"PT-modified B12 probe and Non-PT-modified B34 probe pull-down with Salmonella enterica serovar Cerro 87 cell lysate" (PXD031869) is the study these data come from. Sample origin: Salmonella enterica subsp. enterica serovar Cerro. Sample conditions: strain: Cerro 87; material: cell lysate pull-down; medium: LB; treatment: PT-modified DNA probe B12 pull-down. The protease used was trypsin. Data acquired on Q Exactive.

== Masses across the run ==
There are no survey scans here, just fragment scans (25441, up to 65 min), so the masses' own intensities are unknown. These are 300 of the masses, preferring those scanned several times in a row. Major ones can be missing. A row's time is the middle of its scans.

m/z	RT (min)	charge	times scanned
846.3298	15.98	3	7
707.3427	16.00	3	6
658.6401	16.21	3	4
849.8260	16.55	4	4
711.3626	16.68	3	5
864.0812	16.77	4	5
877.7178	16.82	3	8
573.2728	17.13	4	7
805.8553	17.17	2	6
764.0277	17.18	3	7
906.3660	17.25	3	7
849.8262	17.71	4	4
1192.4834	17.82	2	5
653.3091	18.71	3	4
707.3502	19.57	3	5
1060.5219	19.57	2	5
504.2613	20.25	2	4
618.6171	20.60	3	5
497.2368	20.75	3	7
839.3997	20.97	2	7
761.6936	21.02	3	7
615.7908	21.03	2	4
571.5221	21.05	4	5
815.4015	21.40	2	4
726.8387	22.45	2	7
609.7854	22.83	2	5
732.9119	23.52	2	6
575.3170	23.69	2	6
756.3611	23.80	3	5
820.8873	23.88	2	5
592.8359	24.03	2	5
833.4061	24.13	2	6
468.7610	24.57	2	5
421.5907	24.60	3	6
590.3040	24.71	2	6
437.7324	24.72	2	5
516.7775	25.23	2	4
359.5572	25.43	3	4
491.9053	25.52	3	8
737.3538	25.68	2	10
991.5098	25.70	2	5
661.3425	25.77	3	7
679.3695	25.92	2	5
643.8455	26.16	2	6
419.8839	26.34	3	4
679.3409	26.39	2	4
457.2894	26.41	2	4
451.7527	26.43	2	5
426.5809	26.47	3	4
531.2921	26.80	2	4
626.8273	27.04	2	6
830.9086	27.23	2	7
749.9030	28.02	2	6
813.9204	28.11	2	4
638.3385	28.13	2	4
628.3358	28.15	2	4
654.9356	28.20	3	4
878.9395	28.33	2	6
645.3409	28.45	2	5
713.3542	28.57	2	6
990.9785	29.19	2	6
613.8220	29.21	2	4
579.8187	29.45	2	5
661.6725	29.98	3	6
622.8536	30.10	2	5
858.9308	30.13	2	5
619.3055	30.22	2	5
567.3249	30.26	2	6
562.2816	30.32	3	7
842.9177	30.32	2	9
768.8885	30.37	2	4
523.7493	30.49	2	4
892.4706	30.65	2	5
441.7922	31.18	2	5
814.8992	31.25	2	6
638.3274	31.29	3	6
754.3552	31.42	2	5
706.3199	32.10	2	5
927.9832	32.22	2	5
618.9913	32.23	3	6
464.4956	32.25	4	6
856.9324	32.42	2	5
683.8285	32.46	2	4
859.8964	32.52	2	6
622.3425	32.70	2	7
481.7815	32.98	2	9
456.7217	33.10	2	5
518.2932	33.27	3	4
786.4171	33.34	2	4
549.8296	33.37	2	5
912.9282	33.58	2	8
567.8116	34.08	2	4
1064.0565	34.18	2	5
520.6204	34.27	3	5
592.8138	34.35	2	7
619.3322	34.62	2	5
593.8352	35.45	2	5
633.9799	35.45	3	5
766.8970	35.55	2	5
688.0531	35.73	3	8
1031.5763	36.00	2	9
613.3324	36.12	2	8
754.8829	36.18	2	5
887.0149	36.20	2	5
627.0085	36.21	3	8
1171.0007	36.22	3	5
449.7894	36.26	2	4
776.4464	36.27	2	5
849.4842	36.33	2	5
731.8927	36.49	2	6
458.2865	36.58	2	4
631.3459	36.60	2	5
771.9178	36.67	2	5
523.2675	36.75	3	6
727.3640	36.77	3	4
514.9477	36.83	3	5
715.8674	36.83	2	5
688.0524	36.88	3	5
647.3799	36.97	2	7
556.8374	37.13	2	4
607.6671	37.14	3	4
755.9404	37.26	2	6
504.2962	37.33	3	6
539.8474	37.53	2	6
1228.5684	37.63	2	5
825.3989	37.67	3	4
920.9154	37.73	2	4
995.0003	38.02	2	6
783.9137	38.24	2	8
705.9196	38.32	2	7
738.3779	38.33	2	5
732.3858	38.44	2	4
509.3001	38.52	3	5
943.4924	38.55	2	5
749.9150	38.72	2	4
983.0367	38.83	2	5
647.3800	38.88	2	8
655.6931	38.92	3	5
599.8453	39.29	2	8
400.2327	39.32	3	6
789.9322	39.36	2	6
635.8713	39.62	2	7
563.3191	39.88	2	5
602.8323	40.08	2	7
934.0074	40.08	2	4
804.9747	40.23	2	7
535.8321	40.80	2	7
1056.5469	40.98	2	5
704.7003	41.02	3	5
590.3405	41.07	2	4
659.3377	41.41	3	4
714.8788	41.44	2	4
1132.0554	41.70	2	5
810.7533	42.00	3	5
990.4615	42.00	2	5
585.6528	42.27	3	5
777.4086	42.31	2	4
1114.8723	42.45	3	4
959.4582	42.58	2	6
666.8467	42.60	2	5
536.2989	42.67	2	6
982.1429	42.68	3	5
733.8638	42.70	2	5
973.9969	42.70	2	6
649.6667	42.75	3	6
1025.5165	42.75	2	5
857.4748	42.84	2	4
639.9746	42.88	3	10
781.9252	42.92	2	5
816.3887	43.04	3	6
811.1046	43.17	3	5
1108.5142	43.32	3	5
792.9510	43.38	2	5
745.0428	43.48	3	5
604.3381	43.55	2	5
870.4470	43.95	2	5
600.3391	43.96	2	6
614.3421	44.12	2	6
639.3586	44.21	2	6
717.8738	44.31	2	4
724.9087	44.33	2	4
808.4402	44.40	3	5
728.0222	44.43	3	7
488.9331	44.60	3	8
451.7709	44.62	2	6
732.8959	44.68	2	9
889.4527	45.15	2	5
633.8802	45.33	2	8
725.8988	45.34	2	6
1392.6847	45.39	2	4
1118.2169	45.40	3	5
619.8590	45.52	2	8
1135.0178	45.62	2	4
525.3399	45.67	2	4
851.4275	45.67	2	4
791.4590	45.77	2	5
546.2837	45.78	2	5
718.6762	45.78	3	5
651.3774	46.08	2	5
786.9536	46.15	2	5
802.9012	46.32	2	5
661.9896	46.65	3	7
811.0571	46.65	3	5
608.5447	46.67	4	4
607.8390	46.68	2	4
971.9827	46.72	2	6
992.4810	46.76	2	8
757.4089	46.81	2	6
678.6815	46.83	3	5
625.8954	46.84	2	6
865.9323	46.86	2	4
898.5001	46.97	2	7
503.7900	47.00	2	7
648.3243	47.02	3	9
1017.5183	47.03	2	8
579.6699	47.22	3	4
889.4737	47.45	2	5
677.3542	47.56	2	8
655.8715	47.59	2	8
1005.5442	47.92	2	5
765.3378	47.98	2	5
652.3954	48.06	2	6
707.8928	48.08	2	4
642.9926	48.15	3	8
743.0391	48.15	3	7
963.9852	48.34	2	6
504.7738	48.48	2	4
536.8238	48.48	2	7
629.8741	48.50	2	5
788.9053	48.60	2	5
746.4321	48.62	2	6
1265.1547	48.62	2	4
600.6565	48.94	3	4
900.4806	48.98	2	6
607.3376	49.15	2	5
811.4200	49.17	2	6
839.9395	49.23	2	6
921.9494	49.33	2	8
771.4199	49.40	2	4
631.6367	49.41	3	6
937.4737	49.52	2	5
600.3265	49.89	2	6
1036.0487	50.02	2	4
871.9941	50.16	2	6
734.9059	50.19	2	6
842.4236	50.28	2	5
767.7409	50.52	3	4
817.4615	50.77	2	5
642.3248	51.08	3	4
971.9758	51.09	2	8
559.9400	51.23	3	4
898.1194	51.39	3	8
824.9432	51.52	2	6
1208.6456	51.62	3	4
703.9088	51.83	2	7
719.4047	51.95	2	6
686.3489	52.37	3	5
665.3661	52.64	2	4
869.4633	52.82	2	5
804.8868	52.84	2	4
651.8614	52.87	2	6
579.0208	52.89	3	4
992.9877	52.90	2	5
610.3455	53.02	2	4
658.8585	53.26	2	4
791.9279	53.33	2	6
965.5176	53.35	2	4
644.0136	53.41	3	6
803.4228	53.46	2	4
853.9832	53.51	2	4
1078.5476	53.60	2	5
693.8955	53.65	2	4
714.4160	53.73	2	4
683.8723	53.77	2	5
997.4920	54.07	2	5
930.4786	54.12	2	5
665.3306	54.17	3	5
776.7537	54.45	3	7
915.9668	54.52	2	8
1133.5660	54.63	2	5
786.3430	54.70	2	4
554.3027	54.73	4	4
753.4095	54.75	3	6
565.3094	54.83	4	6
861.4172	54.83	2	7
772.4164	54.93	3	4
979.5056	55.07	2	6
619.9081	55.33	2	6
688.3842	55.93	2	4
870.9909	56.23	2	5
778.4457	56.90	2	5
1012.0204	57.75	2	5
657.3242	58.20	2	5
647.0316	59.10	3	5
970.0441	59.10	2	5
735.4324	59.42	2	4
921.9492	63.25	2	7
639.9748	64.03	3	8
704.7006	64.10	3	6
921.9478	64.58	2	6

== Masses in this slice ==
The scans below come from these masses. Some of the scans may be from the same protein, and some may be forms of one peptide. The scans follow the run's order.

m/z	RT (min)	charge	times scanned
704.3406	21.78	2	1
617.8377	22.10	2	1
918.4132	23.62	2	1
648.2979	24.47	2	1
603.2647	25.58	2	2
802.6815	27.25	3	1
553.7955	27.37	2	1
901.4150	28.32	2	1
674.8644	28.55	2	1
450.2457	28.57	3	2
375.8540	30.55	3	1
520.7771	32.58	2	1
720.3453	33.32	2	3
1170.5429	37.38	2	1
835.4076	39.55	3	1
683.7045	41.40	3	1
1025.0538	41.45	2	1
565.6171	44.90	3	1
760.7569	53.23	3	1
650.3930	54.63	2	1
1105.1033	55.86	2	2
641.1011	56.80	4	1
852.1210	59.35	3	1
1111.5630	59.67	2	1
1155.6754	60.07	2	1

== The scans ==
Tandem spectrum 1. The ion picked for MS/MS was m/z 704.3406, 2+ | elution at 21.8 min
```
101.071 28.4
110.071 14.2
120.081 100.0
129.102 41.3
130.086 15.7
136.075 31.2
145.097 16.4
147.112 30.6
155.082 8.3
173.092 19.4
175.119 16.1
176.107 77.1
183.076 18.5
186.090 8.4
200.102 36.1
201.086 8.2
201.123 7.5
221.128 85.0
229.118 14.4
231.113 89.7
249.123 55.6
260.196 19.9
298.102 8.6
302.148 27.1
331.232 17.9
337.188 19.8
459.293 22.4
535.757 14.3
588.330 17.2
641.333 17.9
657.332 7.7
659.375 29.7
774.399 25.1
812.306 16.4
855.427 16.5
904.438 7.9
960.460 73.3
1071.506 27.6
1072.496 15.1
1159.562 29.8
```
Peak annotations:
imm. Q	101.071
imm. F	120.081
y1-H2O	129.102
y1-NH3	130.086
int(TA-CO)	145.097
y1	147.112
int(TA-H2O)	155.082
int(TA)	173.092
int(AE-H2O)	183.076
int(AQ)	200.102
int(AE)	201.086
a2	221.128
b2-H2O	231.113
b2	249.123
y2	260.196
b3-H2O	302.148
y3	331.232
y4	459.293
y10-H2O^2	535.757
y5	588.330
y6	659.375
y7	774.399
y9	960.460
y10-NH3	1071.506
y11	1159.562
Rank 1: FTAQGEDAEQALK, high

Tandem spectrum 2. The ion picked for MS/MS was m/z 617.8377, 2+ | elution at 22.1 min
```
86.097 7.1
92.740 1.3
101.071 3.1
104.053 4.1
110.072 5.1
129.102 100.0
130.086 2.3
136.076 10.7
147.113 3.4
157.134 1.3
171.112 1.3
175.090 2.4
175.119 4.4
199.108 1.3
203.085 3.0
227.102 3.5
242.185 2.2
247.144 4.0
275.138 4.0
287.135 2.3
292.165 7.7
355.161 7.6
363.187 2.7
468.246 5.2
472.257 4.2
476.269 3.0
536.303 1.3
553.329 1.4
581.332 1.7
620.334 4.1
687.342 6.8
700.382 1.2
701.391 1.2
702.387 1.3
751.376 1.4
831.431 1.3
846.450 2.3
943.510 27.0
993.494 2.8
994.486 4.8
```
Peak annotations:
imm. L/I	86.097
imm. Q	101.071
y1-H2O	129.102
y1-NH3	130.086
imm. Y	136.076
y1	147.113
b2-NH3	275.138
b2	292.165
int(PEQ)	355.161
y3	363.187
int(PEQL)	468.246
y8^2	472.257
y4	476.269
y9^2	536.303
int(PEQLL)	581.332
y6-NH3	700.382
y7	846.450
y8	943.510
Rank 1: YKPEQLLSEK, fairly high

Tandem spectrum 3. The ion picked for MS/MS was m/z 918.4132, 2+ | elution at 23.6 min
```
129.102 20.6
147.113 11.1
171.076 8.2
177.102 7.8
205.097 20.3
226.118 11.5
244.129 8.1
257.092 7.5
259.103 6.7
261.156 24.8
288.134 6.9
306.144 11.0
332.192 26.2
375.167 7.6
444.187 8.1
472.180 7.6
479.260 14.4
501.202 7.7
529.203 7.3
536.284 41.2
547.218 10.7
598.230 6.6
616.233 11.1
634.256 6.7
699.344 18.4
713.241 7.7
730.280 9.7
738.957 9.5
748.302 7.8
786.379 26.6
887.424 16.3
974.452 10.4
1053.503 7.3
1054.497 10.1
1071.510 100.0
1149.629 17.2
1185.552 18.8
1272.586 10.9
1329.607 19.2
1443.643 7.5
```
Peak annotations:
y1-H2O	129.102
y1	147.113
a2	177.102
b2	205.097
y2-NH3	244.129
int(SNG)	259.103
y2	261.156
b3-H2O	288.134
b3	306.144
y3	332.192
b4-H2O	375.167
y4	479.260
y5	536.284
b6-NH3	547.218
y6	699.344
y7	786.379
y8	887.424
y9	974.452
y10-H2O	1053.503
y10	1071.510
y11	1185.552
y12	1272.586
y13	1329.607
y14	1443.643
Rank 1: FGTSNGSNPSTSYGFANK, high

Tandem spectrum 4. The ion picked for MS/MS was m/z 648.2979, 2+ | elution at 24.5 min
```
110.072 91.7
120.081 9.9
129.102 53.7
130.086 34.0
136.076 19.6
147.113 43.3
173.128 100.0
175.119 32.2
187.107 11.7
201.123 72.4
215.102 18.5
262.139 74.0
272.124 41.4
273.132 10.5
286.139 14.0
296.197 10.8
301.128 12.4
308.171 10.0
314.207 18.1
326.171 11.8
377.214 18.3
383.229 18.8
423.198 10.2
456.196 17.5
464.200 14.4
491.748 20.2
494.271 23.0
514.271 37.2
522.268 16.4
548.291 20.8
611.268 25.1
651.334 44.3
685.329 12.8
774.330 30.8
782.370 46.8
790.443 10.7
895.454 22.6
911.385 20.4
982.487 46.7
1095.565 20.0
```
Peak annotations:
imm. H	110.072
imm. F	120.081
y1-H2O	129.102
y1-NH3	130.086
imm. Y	136.076
y1	147.113
a2	187.107
b2	215.102
y2	262.139
b3	272.124
int(HY-CO)	273.132
int(DGL)	286.139
int(HY)	301.128
int(GLH)	308.171
int(DGLH)	423.198
y7^2	456.196
y4	464.200
a5	494.271
b5	522.268
y5	611.268
b6	685.329
y6	774.330
y7	911.385
Rank 1: VDGLHYFSDDK, high

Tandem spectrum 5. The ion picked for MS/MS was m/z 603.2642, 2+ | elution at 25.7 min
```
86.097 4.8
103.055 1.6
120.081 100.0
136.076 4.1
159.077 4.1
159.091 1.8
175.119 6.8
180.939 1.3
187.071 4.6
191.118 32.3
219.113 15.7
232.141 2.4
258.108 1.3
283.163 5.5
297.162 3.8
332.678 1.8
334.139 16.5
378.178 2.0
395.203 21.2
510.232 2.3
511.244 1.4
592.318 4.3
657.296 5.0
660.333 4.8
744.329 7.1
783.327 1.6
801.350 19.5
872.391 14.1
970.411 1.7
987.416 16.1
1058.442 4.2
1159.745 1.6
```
Peak annotations:
imm. F	120.081
imm. Y	136.076
int(AD-CO)	159.077
y1	175.119
int(AD)	187.071
a2	191.118
b2	219.113
y2	232.141
int(ADA)	258.108
b3	334.139
y3-NH3	378.178
y3	395.203
y4	510.232
y5	657.296
y6	744.329
y7	801.350
y8	872.391
y9	987.416
y10	1058.442
Rank 1: FADAGSFDYGR, high

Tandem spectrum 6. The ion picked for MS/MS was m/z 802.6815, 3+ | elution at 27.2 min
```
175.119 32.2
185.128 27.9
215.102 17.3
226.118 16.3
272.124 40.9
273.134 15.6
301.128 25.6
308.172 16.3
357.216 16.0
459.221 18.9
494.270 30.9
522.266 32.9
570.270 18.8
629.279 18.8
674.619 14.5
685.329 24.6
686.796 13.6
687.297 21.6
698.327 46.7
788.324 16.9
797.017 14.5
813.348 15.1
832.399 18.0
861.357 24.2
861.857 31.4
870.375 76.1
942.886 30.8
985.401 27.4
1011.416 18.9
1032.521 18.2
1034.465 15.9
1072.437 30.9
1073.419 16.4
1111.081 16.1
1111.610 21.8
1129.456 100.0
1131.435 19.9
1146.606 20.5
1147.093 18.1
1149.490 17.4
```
Relative to scan 4, this peptide measures about 1110.44 Da heavier. The peaks in common include scan 4's b2, b3, b5 and b6. Moved by the same mass, divided by the ion's charge: scan 4's y7^2 to 1011.416 (y17^2 here).
Peak annotations:
y1	175.119
b2	215.102
b3	272.124
int(HY-CO)	273.134
int(HY)	301.128
int(GLH)	308.172
a5	494.270
b5	522.266
y4	570.270
y11^2	629.279
b6	685.329
y12^2	686.796
y12^2 iso1	687.297
y5	698.327
y6	813.348
b7	832.399
y15^2	861.357
y15^2 iso1	861.857
y7	870.375
y16^2	942.886
y8	985.401
y17^2	1011.416
b9	1034.465
y9	1072.437
y10	1129.456
b10	1149.490
Rank 1: VDGLHYFSDDKGSDGDQTYMR, high

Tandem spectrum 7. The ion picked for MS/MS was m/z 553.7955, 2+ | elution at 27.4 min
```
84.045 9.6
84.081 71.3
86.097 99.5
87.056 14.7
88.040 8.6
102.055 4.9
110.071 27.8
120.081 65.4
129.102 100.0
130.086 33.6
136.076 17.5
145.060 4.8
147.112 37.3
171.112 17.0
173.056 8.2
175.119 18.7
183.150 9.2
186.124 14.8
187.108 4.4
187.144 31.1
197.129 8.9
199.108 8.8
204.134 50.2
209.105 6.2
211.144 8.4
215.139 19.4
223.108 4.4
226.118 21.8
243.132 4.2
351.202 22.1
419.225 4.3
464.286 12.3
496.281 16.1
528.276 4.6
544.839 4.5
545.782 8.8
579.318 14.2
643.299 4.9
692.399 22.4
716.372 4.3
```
Peak annotations:
imm. K-NH3	84.081
imm. L/I	86.097
imm. N	87.056
a1	88.040
imm. F	120.081
y1-H2O	129.102
y1-NH3	130.086
a2	145.060
y1	147.112
b2	173.056
y2-H2O	186.124
y2-NH3	187.108
y2	204.134
y3	351.202
y4	464.286
y9^2	496.281
b5	528.276
y5	579.318
b6	643.299
y6	692.399
Rank 1: DGNKLDLFGK, high

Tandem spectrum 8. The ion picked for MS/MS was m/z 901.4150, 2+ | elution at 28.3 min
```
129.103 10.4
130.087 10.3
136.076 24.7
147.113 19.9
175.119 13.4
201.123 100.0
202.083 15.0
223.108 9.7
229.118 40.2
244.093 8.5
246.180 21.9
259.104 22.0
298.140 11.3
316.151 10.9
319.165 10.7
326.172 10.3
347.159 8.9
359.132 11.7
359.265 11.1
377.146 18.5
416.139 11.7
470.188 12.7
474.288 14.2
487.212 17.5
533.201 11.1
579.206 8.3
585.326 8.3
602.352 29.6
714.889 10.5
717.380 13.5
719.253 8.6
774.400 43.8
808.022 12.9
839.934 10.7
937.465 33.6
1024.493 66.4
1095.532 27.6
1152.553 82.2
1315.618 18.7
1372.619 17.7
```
Peak annotations:
y1-H2O	129.103
y1-NH3	130.087
imm. Y	136.076
y1	147.113
a2	201.123
int(SN)	202.083
b2	229.118
int(DQ)	244.093
y2	246.180
int(SNG)	259.104
b3-H2O	298.140
b3	316.151
y3	359.265
int(GDQD)	416.139
b5-NH3	470.188
y4	474.288
b5	487.212
y5-NH3	585.326
y5	602.352
y6	717.380
y7	774.400
y8	937.465
y9	1024.493
y10	1095.532
y11	1152.553
y12	1315.618
Rank 1: DISNGYGASYGDQDIVK, high

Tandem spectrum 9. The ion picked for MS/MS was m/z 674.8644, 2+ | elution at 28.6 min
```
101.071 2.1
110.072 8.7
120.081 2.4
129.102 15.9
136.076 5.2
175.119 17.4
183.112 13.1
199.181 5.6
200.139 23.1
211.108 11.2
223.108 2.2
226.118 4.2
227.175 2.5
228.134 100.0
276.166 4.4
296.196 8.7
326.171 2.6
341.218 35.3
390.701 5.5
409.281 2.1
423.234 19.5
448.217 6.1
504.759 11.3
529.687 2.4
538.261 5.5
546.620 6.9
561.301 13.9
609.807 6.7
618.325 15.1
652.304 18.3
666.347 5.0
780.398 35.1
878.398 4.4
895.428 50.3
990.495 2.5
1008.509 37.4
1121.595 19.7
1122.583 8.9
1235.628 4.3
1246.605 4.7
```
Peak annotations:
imm. F	120.081
y1	175.119
int(LL-CO)	199.181
a2	200.139
b2-NH3	211.108
int(LL)	227.175
b2	228.134
y2	276.166
b3	341.218
y6^2	390.701
y3	423.234
y7^2	448.217
y8^2	504.759
y4	538.261
y9^2	561.301
y10-NH3^2	609.807
y10^2	618.325
y5	652.304
precursor-NH3^2	666.347
y6	780.398
y7-NH3	878.398
y7	895.428
y8-H2O	990.495
y8	1008.509
y9	1121.595
y10	1235.628
Rank 1: INLLDKNDFTR, high

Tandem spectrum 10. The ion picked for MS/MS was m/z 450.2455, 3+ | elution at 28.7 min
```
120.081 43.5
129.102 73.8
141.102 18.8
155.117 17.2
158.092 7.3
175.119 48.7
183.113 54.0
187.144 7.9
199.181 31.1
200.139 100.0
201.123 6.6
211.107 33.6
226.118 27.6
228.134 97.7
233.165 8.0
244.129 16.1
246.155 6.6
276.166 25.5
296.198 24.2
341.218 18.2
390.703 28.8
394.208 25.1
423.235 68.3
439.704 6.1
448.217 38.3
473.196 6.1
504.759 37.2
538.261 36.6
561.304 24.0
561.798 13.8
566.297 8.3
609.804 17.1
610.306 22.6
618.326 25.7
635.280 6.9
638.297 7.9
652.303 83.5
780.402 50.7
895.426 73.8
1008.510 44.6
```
Same neutral mass as scan 9, in a different charge state and at about the same time. Recurring here: scan 9's y6, y6^2, y7, y7^2, y8, y8^2, y9^2 and y10^2.
Peak annotations:
imm. F	120.081
y1-NH3	158.092
y1	175.119
a2	200.139
b2-NH3	211.107
b2	228.134
int(DK)	244.129
y2	276.166
b3	341.218
y6^2	390.703
y3	423.235
y7-NH3^2	439.704
y7^2	448.217
int(DKND)	473.196
y8^2	504.759
y4	538.261
y9^2	561.304
y10-NH3^2	609.804
y10-NH3^2 iso1	610.306
y10^2	618.326
y5-NH3	635.280
y5	652.303
y6	780.402
y7	895.426
y8	1008.510
Rank 1: INLLDKNDFTR, high

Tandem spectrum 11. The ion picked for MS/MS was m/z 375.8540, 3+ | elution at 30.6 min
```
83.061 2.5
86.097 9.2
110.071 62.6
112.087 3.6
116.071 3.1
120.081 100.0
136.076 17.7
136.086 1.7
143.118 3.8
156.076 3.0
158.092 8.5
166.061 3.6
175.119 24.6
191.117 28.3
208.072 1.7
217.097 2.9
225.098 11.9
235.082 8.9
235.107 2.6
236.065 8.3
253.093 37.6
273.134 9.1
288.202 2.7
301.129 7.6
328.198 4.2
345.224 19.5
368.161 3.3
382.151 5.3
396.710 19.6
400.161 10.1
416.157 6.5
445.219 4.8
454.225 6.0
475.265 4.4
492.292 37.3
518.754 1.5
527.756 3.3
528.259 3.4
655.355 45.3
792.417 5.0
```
Peak annotations:
imm. L/I	86.097
imm. H	110.071
imm. R-NH3	112.087
imm. F	120.081
imm. Y	136.076
y1-NH3	158.092
y1	175.119
a2	191.117
int(DH-CO)	225.098
int(DH)	253.093
int(HY-CO)	273.134
y2	288.202
int(HY)	301.129
y3-NH3	328.198
y3	345.224
int(YFG)	368.161
y6^2	396.710
int(FDH)	400.161
int(DHY)	416.157
y7-H2O^2	445.219
y7^2	454.225
y4-NH3	475.265
y4	492.292
y8-H2O^2	518.754
y8^2	527.756
y8^2 iso1	528.259
y5	655.355
y6	792.417
Rank 1: AFDHYFGLR, high

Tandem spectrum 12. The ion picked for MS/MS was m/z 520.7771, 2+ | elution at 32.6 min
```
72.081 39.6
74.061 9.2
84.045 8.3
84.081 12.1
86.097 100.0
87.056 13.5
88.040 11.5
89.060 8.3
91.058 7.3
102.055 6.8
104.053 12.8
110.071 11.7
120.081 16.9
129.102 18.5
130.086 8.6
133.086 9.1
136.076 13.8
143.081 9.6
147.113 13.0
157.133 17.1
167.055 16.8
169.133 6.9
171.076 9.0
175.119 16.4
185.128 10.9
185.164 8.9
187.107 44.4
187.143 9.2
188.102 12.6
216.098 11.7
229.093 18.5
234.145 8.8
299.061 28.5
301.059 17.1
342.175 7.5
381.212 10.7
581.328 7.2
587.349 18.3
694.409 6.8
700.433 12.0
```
Peak annotations:
imm. V	72.081
imm. T	74.061
imm. K-NH3	84.081
imm. L/I	86.097
a1	87.056
imm. M	104.053
imm. F	120.081
y1-H2O	129.102
y1-NH3	130.086
y1	147.113
a2	188.102
b2	216.098
y2	234.145
y3	381.212
y5	581.328
y6	694.409
Rank 1: NTMLTVFSK, high

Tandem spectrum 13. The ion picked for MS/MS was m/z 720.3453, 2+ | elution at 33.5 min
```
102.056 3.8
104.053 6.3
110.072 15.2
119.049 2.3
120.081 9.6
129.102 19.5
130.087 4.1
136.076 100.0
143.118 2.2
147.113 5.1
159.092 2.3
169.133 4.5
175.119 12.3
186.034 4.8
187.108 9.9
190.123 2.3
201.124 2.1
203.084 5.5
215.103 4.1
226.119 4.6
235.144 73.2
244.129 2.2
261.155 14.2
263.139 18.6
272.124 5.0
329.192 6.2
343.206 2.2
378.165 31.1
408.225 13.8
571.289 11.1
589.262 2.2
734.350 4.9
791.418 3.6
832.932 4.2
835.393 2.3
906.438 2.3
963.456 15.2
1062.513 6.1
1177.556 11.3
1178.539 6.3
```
Peak annotations:
imm. F	120.081
y1-H2O	129.102
y1-NH3	130.087
imm. Y	136.076
y1	147.113
int(VD-CO)	187.108
int(VD)	215.103
a2	235.144
y2-NH3	244.129
y2	261.155
b2	263.139
int(DVG)	272.124
b3	378.165
y3	408.225
y4	571.289
y5	734.350
y6	835.393
y7	906.438
y8	963.456
y9	1062.513
y10	1177.556
Rank 1: YVDVGATYYFNK, high

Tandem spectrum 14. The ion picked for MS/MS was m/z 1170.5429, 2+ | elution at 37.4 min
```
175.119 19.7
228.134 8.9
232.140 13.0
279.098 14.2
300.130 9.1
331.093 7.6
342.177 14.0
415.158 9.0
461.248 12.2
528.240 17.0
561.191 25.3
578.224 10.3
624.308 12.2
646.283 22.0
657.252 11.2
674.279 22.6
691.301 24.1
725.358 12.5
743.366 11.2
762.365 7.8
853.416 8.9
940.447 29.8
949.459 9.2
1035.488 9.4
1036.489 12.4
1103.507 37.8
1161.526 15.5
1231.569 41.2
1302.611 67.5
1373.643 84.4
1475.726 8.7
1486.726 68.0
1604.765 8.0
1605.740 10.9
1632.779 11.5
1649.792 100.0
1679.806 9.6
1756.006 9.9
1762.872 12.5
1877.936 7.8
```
Peak annotations:
y1	175.119
int(NI)	228.134
b2	279.098
int(ANN)	300.130
int(NNI)	342.177
int(DANN)	415.158
y4	461.248
b5-NH3	561.191
b5	578.224
y5	624.308
b6-NH3	674.279
b6	691.301
y6	725.358
y7	853.416
y8	940.447
y9	1103.507
y10	1231.569
y11	1302.611
y12	1373.643
y13	1486.726
y14-NH3	1632.779
y14	1649.792
y15	1762.872
Rank 1: YDANNIYLAAQYSQTYNATR, high

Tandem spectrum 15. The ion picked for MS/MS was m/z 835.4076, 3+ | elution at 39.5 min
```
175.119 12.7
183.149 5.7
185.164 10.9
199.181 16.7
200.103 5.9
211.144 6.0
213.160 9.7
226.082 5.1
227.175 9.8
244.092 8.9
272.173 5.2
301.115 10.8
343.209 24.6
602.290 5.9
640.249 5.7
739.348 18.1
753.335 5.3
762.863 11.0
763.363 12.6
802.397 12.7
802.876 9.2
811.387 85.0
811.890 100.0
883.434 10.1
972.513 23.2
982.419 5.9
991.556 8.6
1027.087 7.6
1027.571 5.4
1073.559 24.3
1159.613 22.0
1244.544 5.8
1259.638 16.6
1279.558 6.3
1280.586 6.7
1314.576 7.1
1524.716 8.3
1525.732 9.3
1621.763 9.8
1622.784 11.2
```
Peak annotations:
y1	175.119
int(LP-CO)	183.149
a2	199.181
int(LP)	211.144
int(NE-H2O)	226.082
b2	227.175
int(NE)	244.092
y2	272.173
int(NDA)	301.115
y3	343.209
y6	602.290
y7	739.348
b7-NH3	753.335
y14^2	762.863
y14^2 iso1	763.363
y15-NH3^2	802.876
y15^2	811.387
y15^2 iso1	811.890
y12	1314.576
y14	1524.716
y14 iso1	1525.732
y15	1621.763
Rank 1: LLNENDALPPLANFQDHSGDAPR, fairly high

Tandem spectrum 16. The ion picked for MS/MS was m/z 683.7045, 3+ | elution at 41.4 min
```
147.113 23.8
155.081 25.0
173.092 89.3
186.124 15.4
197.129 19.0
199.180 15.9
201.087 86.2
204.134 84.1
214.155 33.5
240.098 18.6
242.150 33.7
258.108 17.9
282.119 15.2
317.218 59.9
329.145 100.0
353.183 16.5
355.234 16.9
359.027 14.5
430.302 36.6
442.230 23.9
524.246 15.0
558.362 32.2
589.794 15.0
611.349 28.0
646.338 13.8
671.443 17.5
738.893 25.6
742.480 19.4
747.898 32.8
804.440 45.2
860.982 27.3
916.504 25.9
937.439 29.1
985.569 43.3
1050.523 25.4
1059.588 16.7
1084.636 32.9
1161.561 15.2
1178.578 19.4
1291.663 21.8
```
Peak annotations:
y1	147.113
a2	173.092
y2-H2O	186.124
b2	201.087
y2	204.134
int(QL-CO)	214.155
int(EQ-H2O)	240.098
int(QL)	242.150
int(EQ)	258.108
int(SGH)	282.119
y3	317.218
b3	329.145
int(QLL)	355.234
y4	430.302
b4	442.230
y5	558.362
y11^2	611.349
y6	671.443
y14-H2O^2	738.893
y7	742.480
y14^2	747.898
y15^2	804.440
y16^2	860.982
y17-NH3^2	916.504
y9	985.569
y10	1084.636
b11-H2O	1161.561
Rank 1: AEQLLESGHVDQAIQLLGK, high

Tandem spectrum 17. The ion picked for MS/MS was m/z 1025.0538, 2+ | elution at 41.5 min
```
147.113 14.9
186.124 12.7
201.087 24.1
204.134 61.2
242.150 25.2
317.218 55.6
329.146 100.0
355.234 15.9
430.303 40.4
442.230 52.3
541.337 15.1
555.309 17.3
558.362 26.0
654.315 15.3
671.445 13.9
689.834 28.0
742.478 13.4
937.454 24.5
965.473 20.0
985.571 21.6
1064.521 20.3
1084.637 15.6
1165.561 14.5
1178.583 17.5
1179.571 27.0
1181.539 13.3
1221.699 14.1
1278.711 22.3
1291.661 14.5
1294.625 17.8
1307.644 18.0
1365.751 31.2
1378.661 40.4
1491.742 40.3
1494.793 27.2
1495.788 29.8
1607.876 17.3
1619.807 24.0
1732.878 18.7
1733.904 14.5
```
The same neutral mass as scan 16, at another charge and at about the same time. Shared peaks include that scan's y2, y3, y4, y5, y6, y7, y9 and y10.
Peak annotations:
y1	147.113
y2-H2O	186.124
b2	201.087
y2	204.134
int(QL)	242.150
y3	317.218
b3	329.146
int(QLL)	355.234
y4	430.303
b4	442.230
y5-NH3	541.337
b5	555.309
y5	558.362
b12^2	654.315
y6	671.445
b13^2	689.834
y7	742.478
b9	965.473
y9	985.571
y10	1084.637
b11	1179.571
y11	1221.699
y12	1278.711
y13	1365.751
b13	1378.661
b14	1491.742
y14	1494.793
y14 iso1	1495.788
y15	1607.876
b15	1619.807
b16	1732.878
Rank 1: AEQLLESGHVDQAIQLLGK, high

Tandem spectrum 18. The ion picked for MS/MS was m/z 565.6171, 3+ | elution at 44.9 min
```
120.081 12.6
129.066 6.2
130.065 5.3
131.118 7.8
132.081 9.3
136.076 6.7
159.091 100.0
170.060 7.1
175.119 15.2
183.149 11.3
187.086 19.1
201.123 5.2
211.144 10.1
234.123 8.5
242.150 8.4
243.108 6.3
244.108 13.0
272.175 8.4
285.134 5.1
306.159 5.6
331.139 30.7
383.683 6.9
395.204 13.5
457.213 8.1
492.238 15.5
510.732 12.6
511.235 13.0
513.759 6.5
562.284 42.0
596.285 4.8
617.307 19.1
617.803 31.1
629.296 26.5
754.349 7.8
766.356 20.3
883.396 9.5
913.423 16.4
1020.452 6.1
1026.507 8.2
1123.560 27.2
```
Peak annotations:
imm. F	120.081
imm. W	159.091
y1	175.119
int(PL-CO)	183.149
int(PL)	211.144
int(LQ)	242.150
int(GW)	244.108
int(FH)	285.134
y2	306.159
b3	331.139
y5^2	383.683
y6^2	457.213
y3	492.238
y7^2	513.759
y8^2	562.284
y9-NH3^2	617.803
y4	629.296
y5	766.356
y6	913.423
y7	1026.507
y8	1123.560
Rank 1: SGWLQPLFHHWMR, high

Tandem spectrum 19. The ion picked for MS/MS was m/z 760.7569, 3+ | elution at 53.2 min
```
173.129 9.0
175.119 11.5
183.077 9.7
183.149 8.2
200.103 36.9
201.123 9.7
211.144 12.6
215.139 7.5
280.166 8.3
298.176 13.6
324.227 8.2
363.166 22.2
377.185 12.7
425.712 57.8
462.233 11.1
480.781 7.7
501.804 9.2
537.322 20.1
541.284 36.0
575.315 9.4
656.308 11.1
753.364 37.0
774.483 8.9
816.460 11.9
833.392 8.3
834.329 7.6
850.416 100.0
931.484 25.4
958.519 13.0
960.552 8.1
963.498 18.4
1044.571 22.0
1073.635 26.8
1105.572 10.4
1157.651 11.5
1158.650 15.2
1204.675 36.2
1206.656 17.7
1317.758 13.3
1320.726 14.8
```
Peak annotations:
int(LS-CO)	173.129
y1	175.119
a2	183.149
int(LS)	201.123
b2	211.144
b3	324.227
y6^2	377.185
y7^2	425.712
b9^2	501.804
b10^2	537.322
y4	541.284
y5	656.308
y6	753.364
b7	774.483
y7-NH3	833.392
y7	850.416
y8	963.498
b19-H2O^2	1044.571
b10	1073.635
b11	1204.675
b12	1317.758
Rank 1: LPLLLSHIDAMILPPDHTQR, low; else LPLLLSHIDAMLLPPDHTQR, low
Looks chimeric with: AQYLIDQLLSEAR, charge 2, m/z 760.41; its peaks: b2 200.103, b3 363.166, y4 462.233, y5 575.315, y7 816.460, y8 931.484, y10 1157.651

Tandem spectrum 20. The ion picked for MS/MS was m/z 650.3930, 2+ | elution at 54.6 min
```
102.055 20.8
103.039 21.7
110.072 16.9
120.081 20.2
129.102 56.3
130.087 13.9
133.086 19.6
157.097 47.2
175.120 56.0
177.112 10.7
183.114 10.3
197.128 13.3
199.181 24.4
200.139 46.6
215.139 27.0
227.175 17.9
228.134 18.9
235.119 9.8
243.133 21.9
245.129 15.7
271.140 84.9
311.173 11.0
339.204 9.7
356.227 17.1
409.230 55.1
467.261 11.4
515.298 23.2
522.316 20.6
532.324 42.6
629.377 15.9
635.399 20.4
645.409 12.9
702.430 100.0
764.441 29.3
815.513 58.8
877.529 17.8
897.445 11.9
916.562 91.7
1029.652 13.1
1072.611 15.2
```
Peak annotations:
imm. F	120.081
a2	129.102
b2	157.097
y1	175.120
int(IT-H2O)	197.128
int(NI-CO)	200.139
int(IT)	215.139
int(NI)	228.134
int(PF)	245.129
b3	271.140
b5-H2O	467.261
y4-NH3	515.298
y4	532.324
y5	645.409
y6	702.430
y7	815.513
y8	916.562
y9	1029.652
Rank 1: GVNITLGLPFIR, high

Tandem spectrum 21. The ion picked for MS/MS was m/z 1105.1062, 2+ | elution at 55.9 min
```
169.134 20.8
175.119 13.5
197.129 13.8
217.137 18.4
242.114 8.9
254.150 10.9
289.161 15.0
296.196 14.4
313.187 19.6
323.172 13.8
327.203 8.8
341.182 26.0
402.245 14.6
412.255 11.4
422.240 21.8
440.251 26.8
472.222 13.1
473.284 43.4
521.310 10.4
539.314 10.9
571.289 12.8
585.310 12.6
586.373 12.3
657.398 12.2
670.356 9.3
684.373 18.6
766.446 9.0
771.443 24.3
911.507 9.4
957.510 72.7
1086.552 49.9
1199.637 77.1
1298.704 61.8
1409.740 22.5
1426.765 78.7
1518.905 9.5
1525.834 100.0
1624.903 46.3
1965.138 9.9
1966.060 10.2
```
Peak annotations: no ion series assigned
Rank 1: unidentified

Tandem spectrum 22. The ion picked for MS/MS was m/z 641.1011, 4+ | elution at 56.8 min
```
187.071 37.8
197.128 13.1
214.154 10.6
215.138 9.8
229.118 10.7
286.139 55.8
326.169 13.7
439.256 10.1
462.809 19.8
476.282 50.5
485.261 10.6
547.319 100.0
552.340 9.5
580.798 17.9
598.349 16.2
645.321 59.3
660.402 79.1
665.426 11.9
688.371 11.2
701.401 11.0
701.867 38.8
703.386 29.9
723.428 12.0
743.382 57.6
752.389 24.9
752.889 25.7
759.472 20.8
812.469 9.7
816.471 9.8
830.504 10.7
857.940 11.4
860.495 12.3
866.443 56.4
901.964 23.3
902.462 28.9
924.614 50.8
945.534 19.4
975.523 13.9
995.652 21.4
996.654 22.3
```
Peak annotations:
int(DA)	187.071
int(LT-H2O)	197.128
int(LT)	215.138
int(ID)	229.118
int(DAV)	286.139
y4	476.282
y5	547.319
b10^2	580.798
b11^2	645.321
y6	660.402
y13^2	701.401
b12^2	701.867
b6	723.428
b13-H2O^2	743.382
b13^2	752.389
b13^2 iso1	752.889
y7	759.472
y8	830.504
b15-NH3^2	857.940
b7	860.495
b15^2	866.443
b16^2	901.964
b16^2 iso1	902.462
y9	945.534
b8	975.523
Rank 1: RPAVLWHDGQELTIDAVIASLTR, high

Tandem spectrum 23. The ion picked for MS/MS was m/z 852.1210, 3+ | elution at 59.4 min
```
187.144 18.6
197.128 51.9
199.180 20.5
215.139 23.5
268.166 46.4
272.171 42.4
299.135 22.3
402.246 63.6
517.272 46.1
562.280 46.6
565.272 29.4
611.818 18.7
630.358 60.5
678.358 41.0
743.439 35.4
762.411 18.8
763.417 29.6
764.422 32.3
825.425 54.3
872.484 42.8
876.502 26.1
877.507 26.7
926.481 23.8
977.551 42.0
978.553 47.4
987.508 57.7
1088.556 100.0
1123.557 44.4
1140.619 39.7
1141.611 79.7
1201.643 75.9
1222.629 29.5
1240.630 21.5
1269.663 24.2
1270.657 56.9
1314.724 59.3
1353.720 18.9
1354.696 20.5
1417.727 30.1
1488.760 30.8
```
Peak annotations:
int(IT-CO)	187.144
int(IT-H2O)	197.128
int(IT)	215.139
y3	402.246
y4	517.272
b11-H2O^2	562.280
b6	565.272
b12-H2O^2	611.818
y5	630.358
b7	678.358
y6	743.439
b8	825.425
y7	872.484
b9	926.481
y8	987.508
y9	1088.556
b11-H2O	1123.557
y10	1201.643
b12-H2O	1222.629
b12	1240.630
y11	1314.724
b13	1353.720
Rank 1: IAHGGELFTQSVIITDEIIDNIR, high

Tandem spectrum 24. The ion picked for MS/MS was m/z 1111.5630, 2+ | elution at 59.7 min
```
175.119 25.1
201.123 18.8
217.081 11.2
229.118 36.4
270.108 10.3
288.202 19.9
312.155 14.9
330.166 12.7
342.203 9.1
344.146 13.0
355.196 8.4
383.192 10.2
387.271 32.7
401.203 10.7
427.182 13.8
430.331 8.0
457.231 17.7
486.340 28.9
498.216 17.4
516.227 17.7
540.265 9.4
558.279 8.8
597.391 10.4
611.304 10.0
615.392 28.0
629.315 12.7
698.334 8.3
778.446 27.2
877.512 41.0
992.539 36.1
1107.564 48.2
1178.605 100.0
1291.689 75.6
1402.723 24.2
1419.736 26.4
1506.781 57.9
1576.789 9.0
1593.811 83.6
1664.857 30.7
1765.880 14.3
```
Peak annotations:
y1	175.119
a2	201.123
int(DT)	217.081
b2	229.118
y2	288.202
int(LDT-H2O)	312.155
int(LDT)	330.166
b3	342.203
int(DLD)	344.146
y3	387.271
int(LDTA)	401.203
b4	457.231
y4	486.340
b5-H2O	540.265
b5	558.279
b6-H2O	611.304
b6	629.315
b7-H2O	698.334
y6	778.446
y7	877.512
y8	992.539
y9	1107.564
y10	1178.605
y11	1291.689
y12-NH3	1402.723
y12	1419.736
y13	1506.781
y14-NH3	1576.789
y14	1593.811
y15	1664.857
y16	1765.880
Rank 1: LDLDTASSQLADDVYEVVLR, high

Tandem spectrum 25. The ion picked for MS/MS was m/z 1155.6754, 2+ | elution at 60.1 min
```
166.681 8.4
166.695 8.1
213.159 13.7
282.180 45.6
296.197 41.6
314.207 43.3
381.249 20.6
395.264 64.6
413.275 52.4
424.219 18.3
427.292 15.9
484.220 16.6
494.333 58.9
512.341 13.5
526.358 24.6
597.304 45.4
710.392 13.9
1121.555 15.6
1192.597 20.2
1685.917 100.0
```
Peak annotations:
b2	213.159
b3-H2O	282.180
int(LSL-H2O)	296.197
int(LSL)	314.207
int(LVPA)	381.249
b4-H2O	395.264
b4	413.275
y3	424.219
int(LSLL)	427.292
int(PALLV)	494.333
b5	526.358
y11	1121.555
y12	1192.597
y17	1685.917
Rank 1: VLSLLVPALLVAGAANAAEIYNK, fairly high

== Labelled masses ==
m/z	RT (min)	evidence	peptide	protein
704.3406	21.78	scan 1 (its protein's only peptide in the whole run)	FTAQGEDAEQALK	fruB (rests on one peptide)
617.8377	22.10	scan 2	YKPEQLLSEK	SgrR family transcriptional regulator (A0A2T9Q443)
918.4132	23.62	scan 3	FGTSNGSNPSTSYGFANK	ompC
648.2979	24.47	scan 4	VDGLHYFSDDK	ompC
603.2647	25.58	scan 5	FADAGSFDYGR	ompC
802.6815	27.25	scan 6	VDGLHYFSDDKGSDGDQTYMR	ompC
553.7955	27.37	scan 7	DGNKLDLFGK	ompC
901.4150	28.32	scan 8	DISNGYGASYGDQDIVK	ompC
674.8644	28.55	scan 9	INLLDKNDFTR	ompC
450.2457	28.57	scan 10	INLLDKNDFTR	ompC
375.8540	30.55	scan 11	AFDHYFGLR	SgrR family transcriptional regulator (A0A2T9Q443)
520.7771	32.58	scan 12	NTMLTVFSK	cptA
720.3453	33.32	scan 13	YVDVGATYYFNK	ompC
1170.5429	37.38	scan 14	YDANNIYLAAQYSQTYNATR	ompC
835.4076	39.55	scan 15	LLNENDALPPLANFQDHSGDAPR	cptA
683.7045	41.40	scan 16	AEQLLESGHVDQAIQLLGK	SgrR family transcriptional regulator (A0A2T9Q443)
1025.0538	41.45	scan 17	AEQLLESGHVDQAIQLLGK	SgrR family transcriptional regulator (A0A2T9Q443)
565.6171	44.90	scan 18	SGWLQPLFHHWMR	SgrR family transcriptional regulator (A0A2T9Q443)
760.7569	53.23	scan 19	LPLLLSHIDAMILPPDHTQR (I or L uncertain)	SgrR family transcriptional regulator (A0A2T9Q443)
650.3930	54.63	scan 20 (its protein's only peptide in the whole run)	GVNITLGLPFIR	pdxA (rests on one peptide)
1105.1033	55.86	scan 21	unknown	-
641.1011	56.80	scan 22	RPAVLWHDGQELTIDAVIASLTR	SgrR family transcriptional regulator (A0A2T9Q443)
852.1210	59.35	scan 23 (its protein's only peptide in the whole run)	IAHGGELFTQSVIITDEIIDNIR	tdcD (rests on one peptide)
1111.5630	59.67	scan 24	LDLDTASSQLADDVYEVVLR	secB
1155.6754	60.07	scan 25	VLSLLVPALLVAGAANAAEIYNK	ompC

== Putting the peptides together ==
- Scans 2, 11, 16, 17, 18, 19 and 22: 6 peptides of SgrR family transcriptional regulator (A6E75_18110, A0A2T9Q443). These scans cover residues 71-99, 186-208, 240-259, 286-294 and 544-556 of its 585 residues.
- Scans 3, 4, 5, 6, 7, 8, 9, 10, 13, 14 and 25: 10 peptides of Outer membrane porin C (ompC, P0A263). These scans cover residues 5-58, 103-113, 246-283, 312-340 and 350-360 of its 378 residues.
- Scans 12 and 15: 2 peptides of Phosphoethanolamine transferase CptA (cptA, Q7CPC0). These scans cover residues 215-237 and 337-345 of its 577 residues.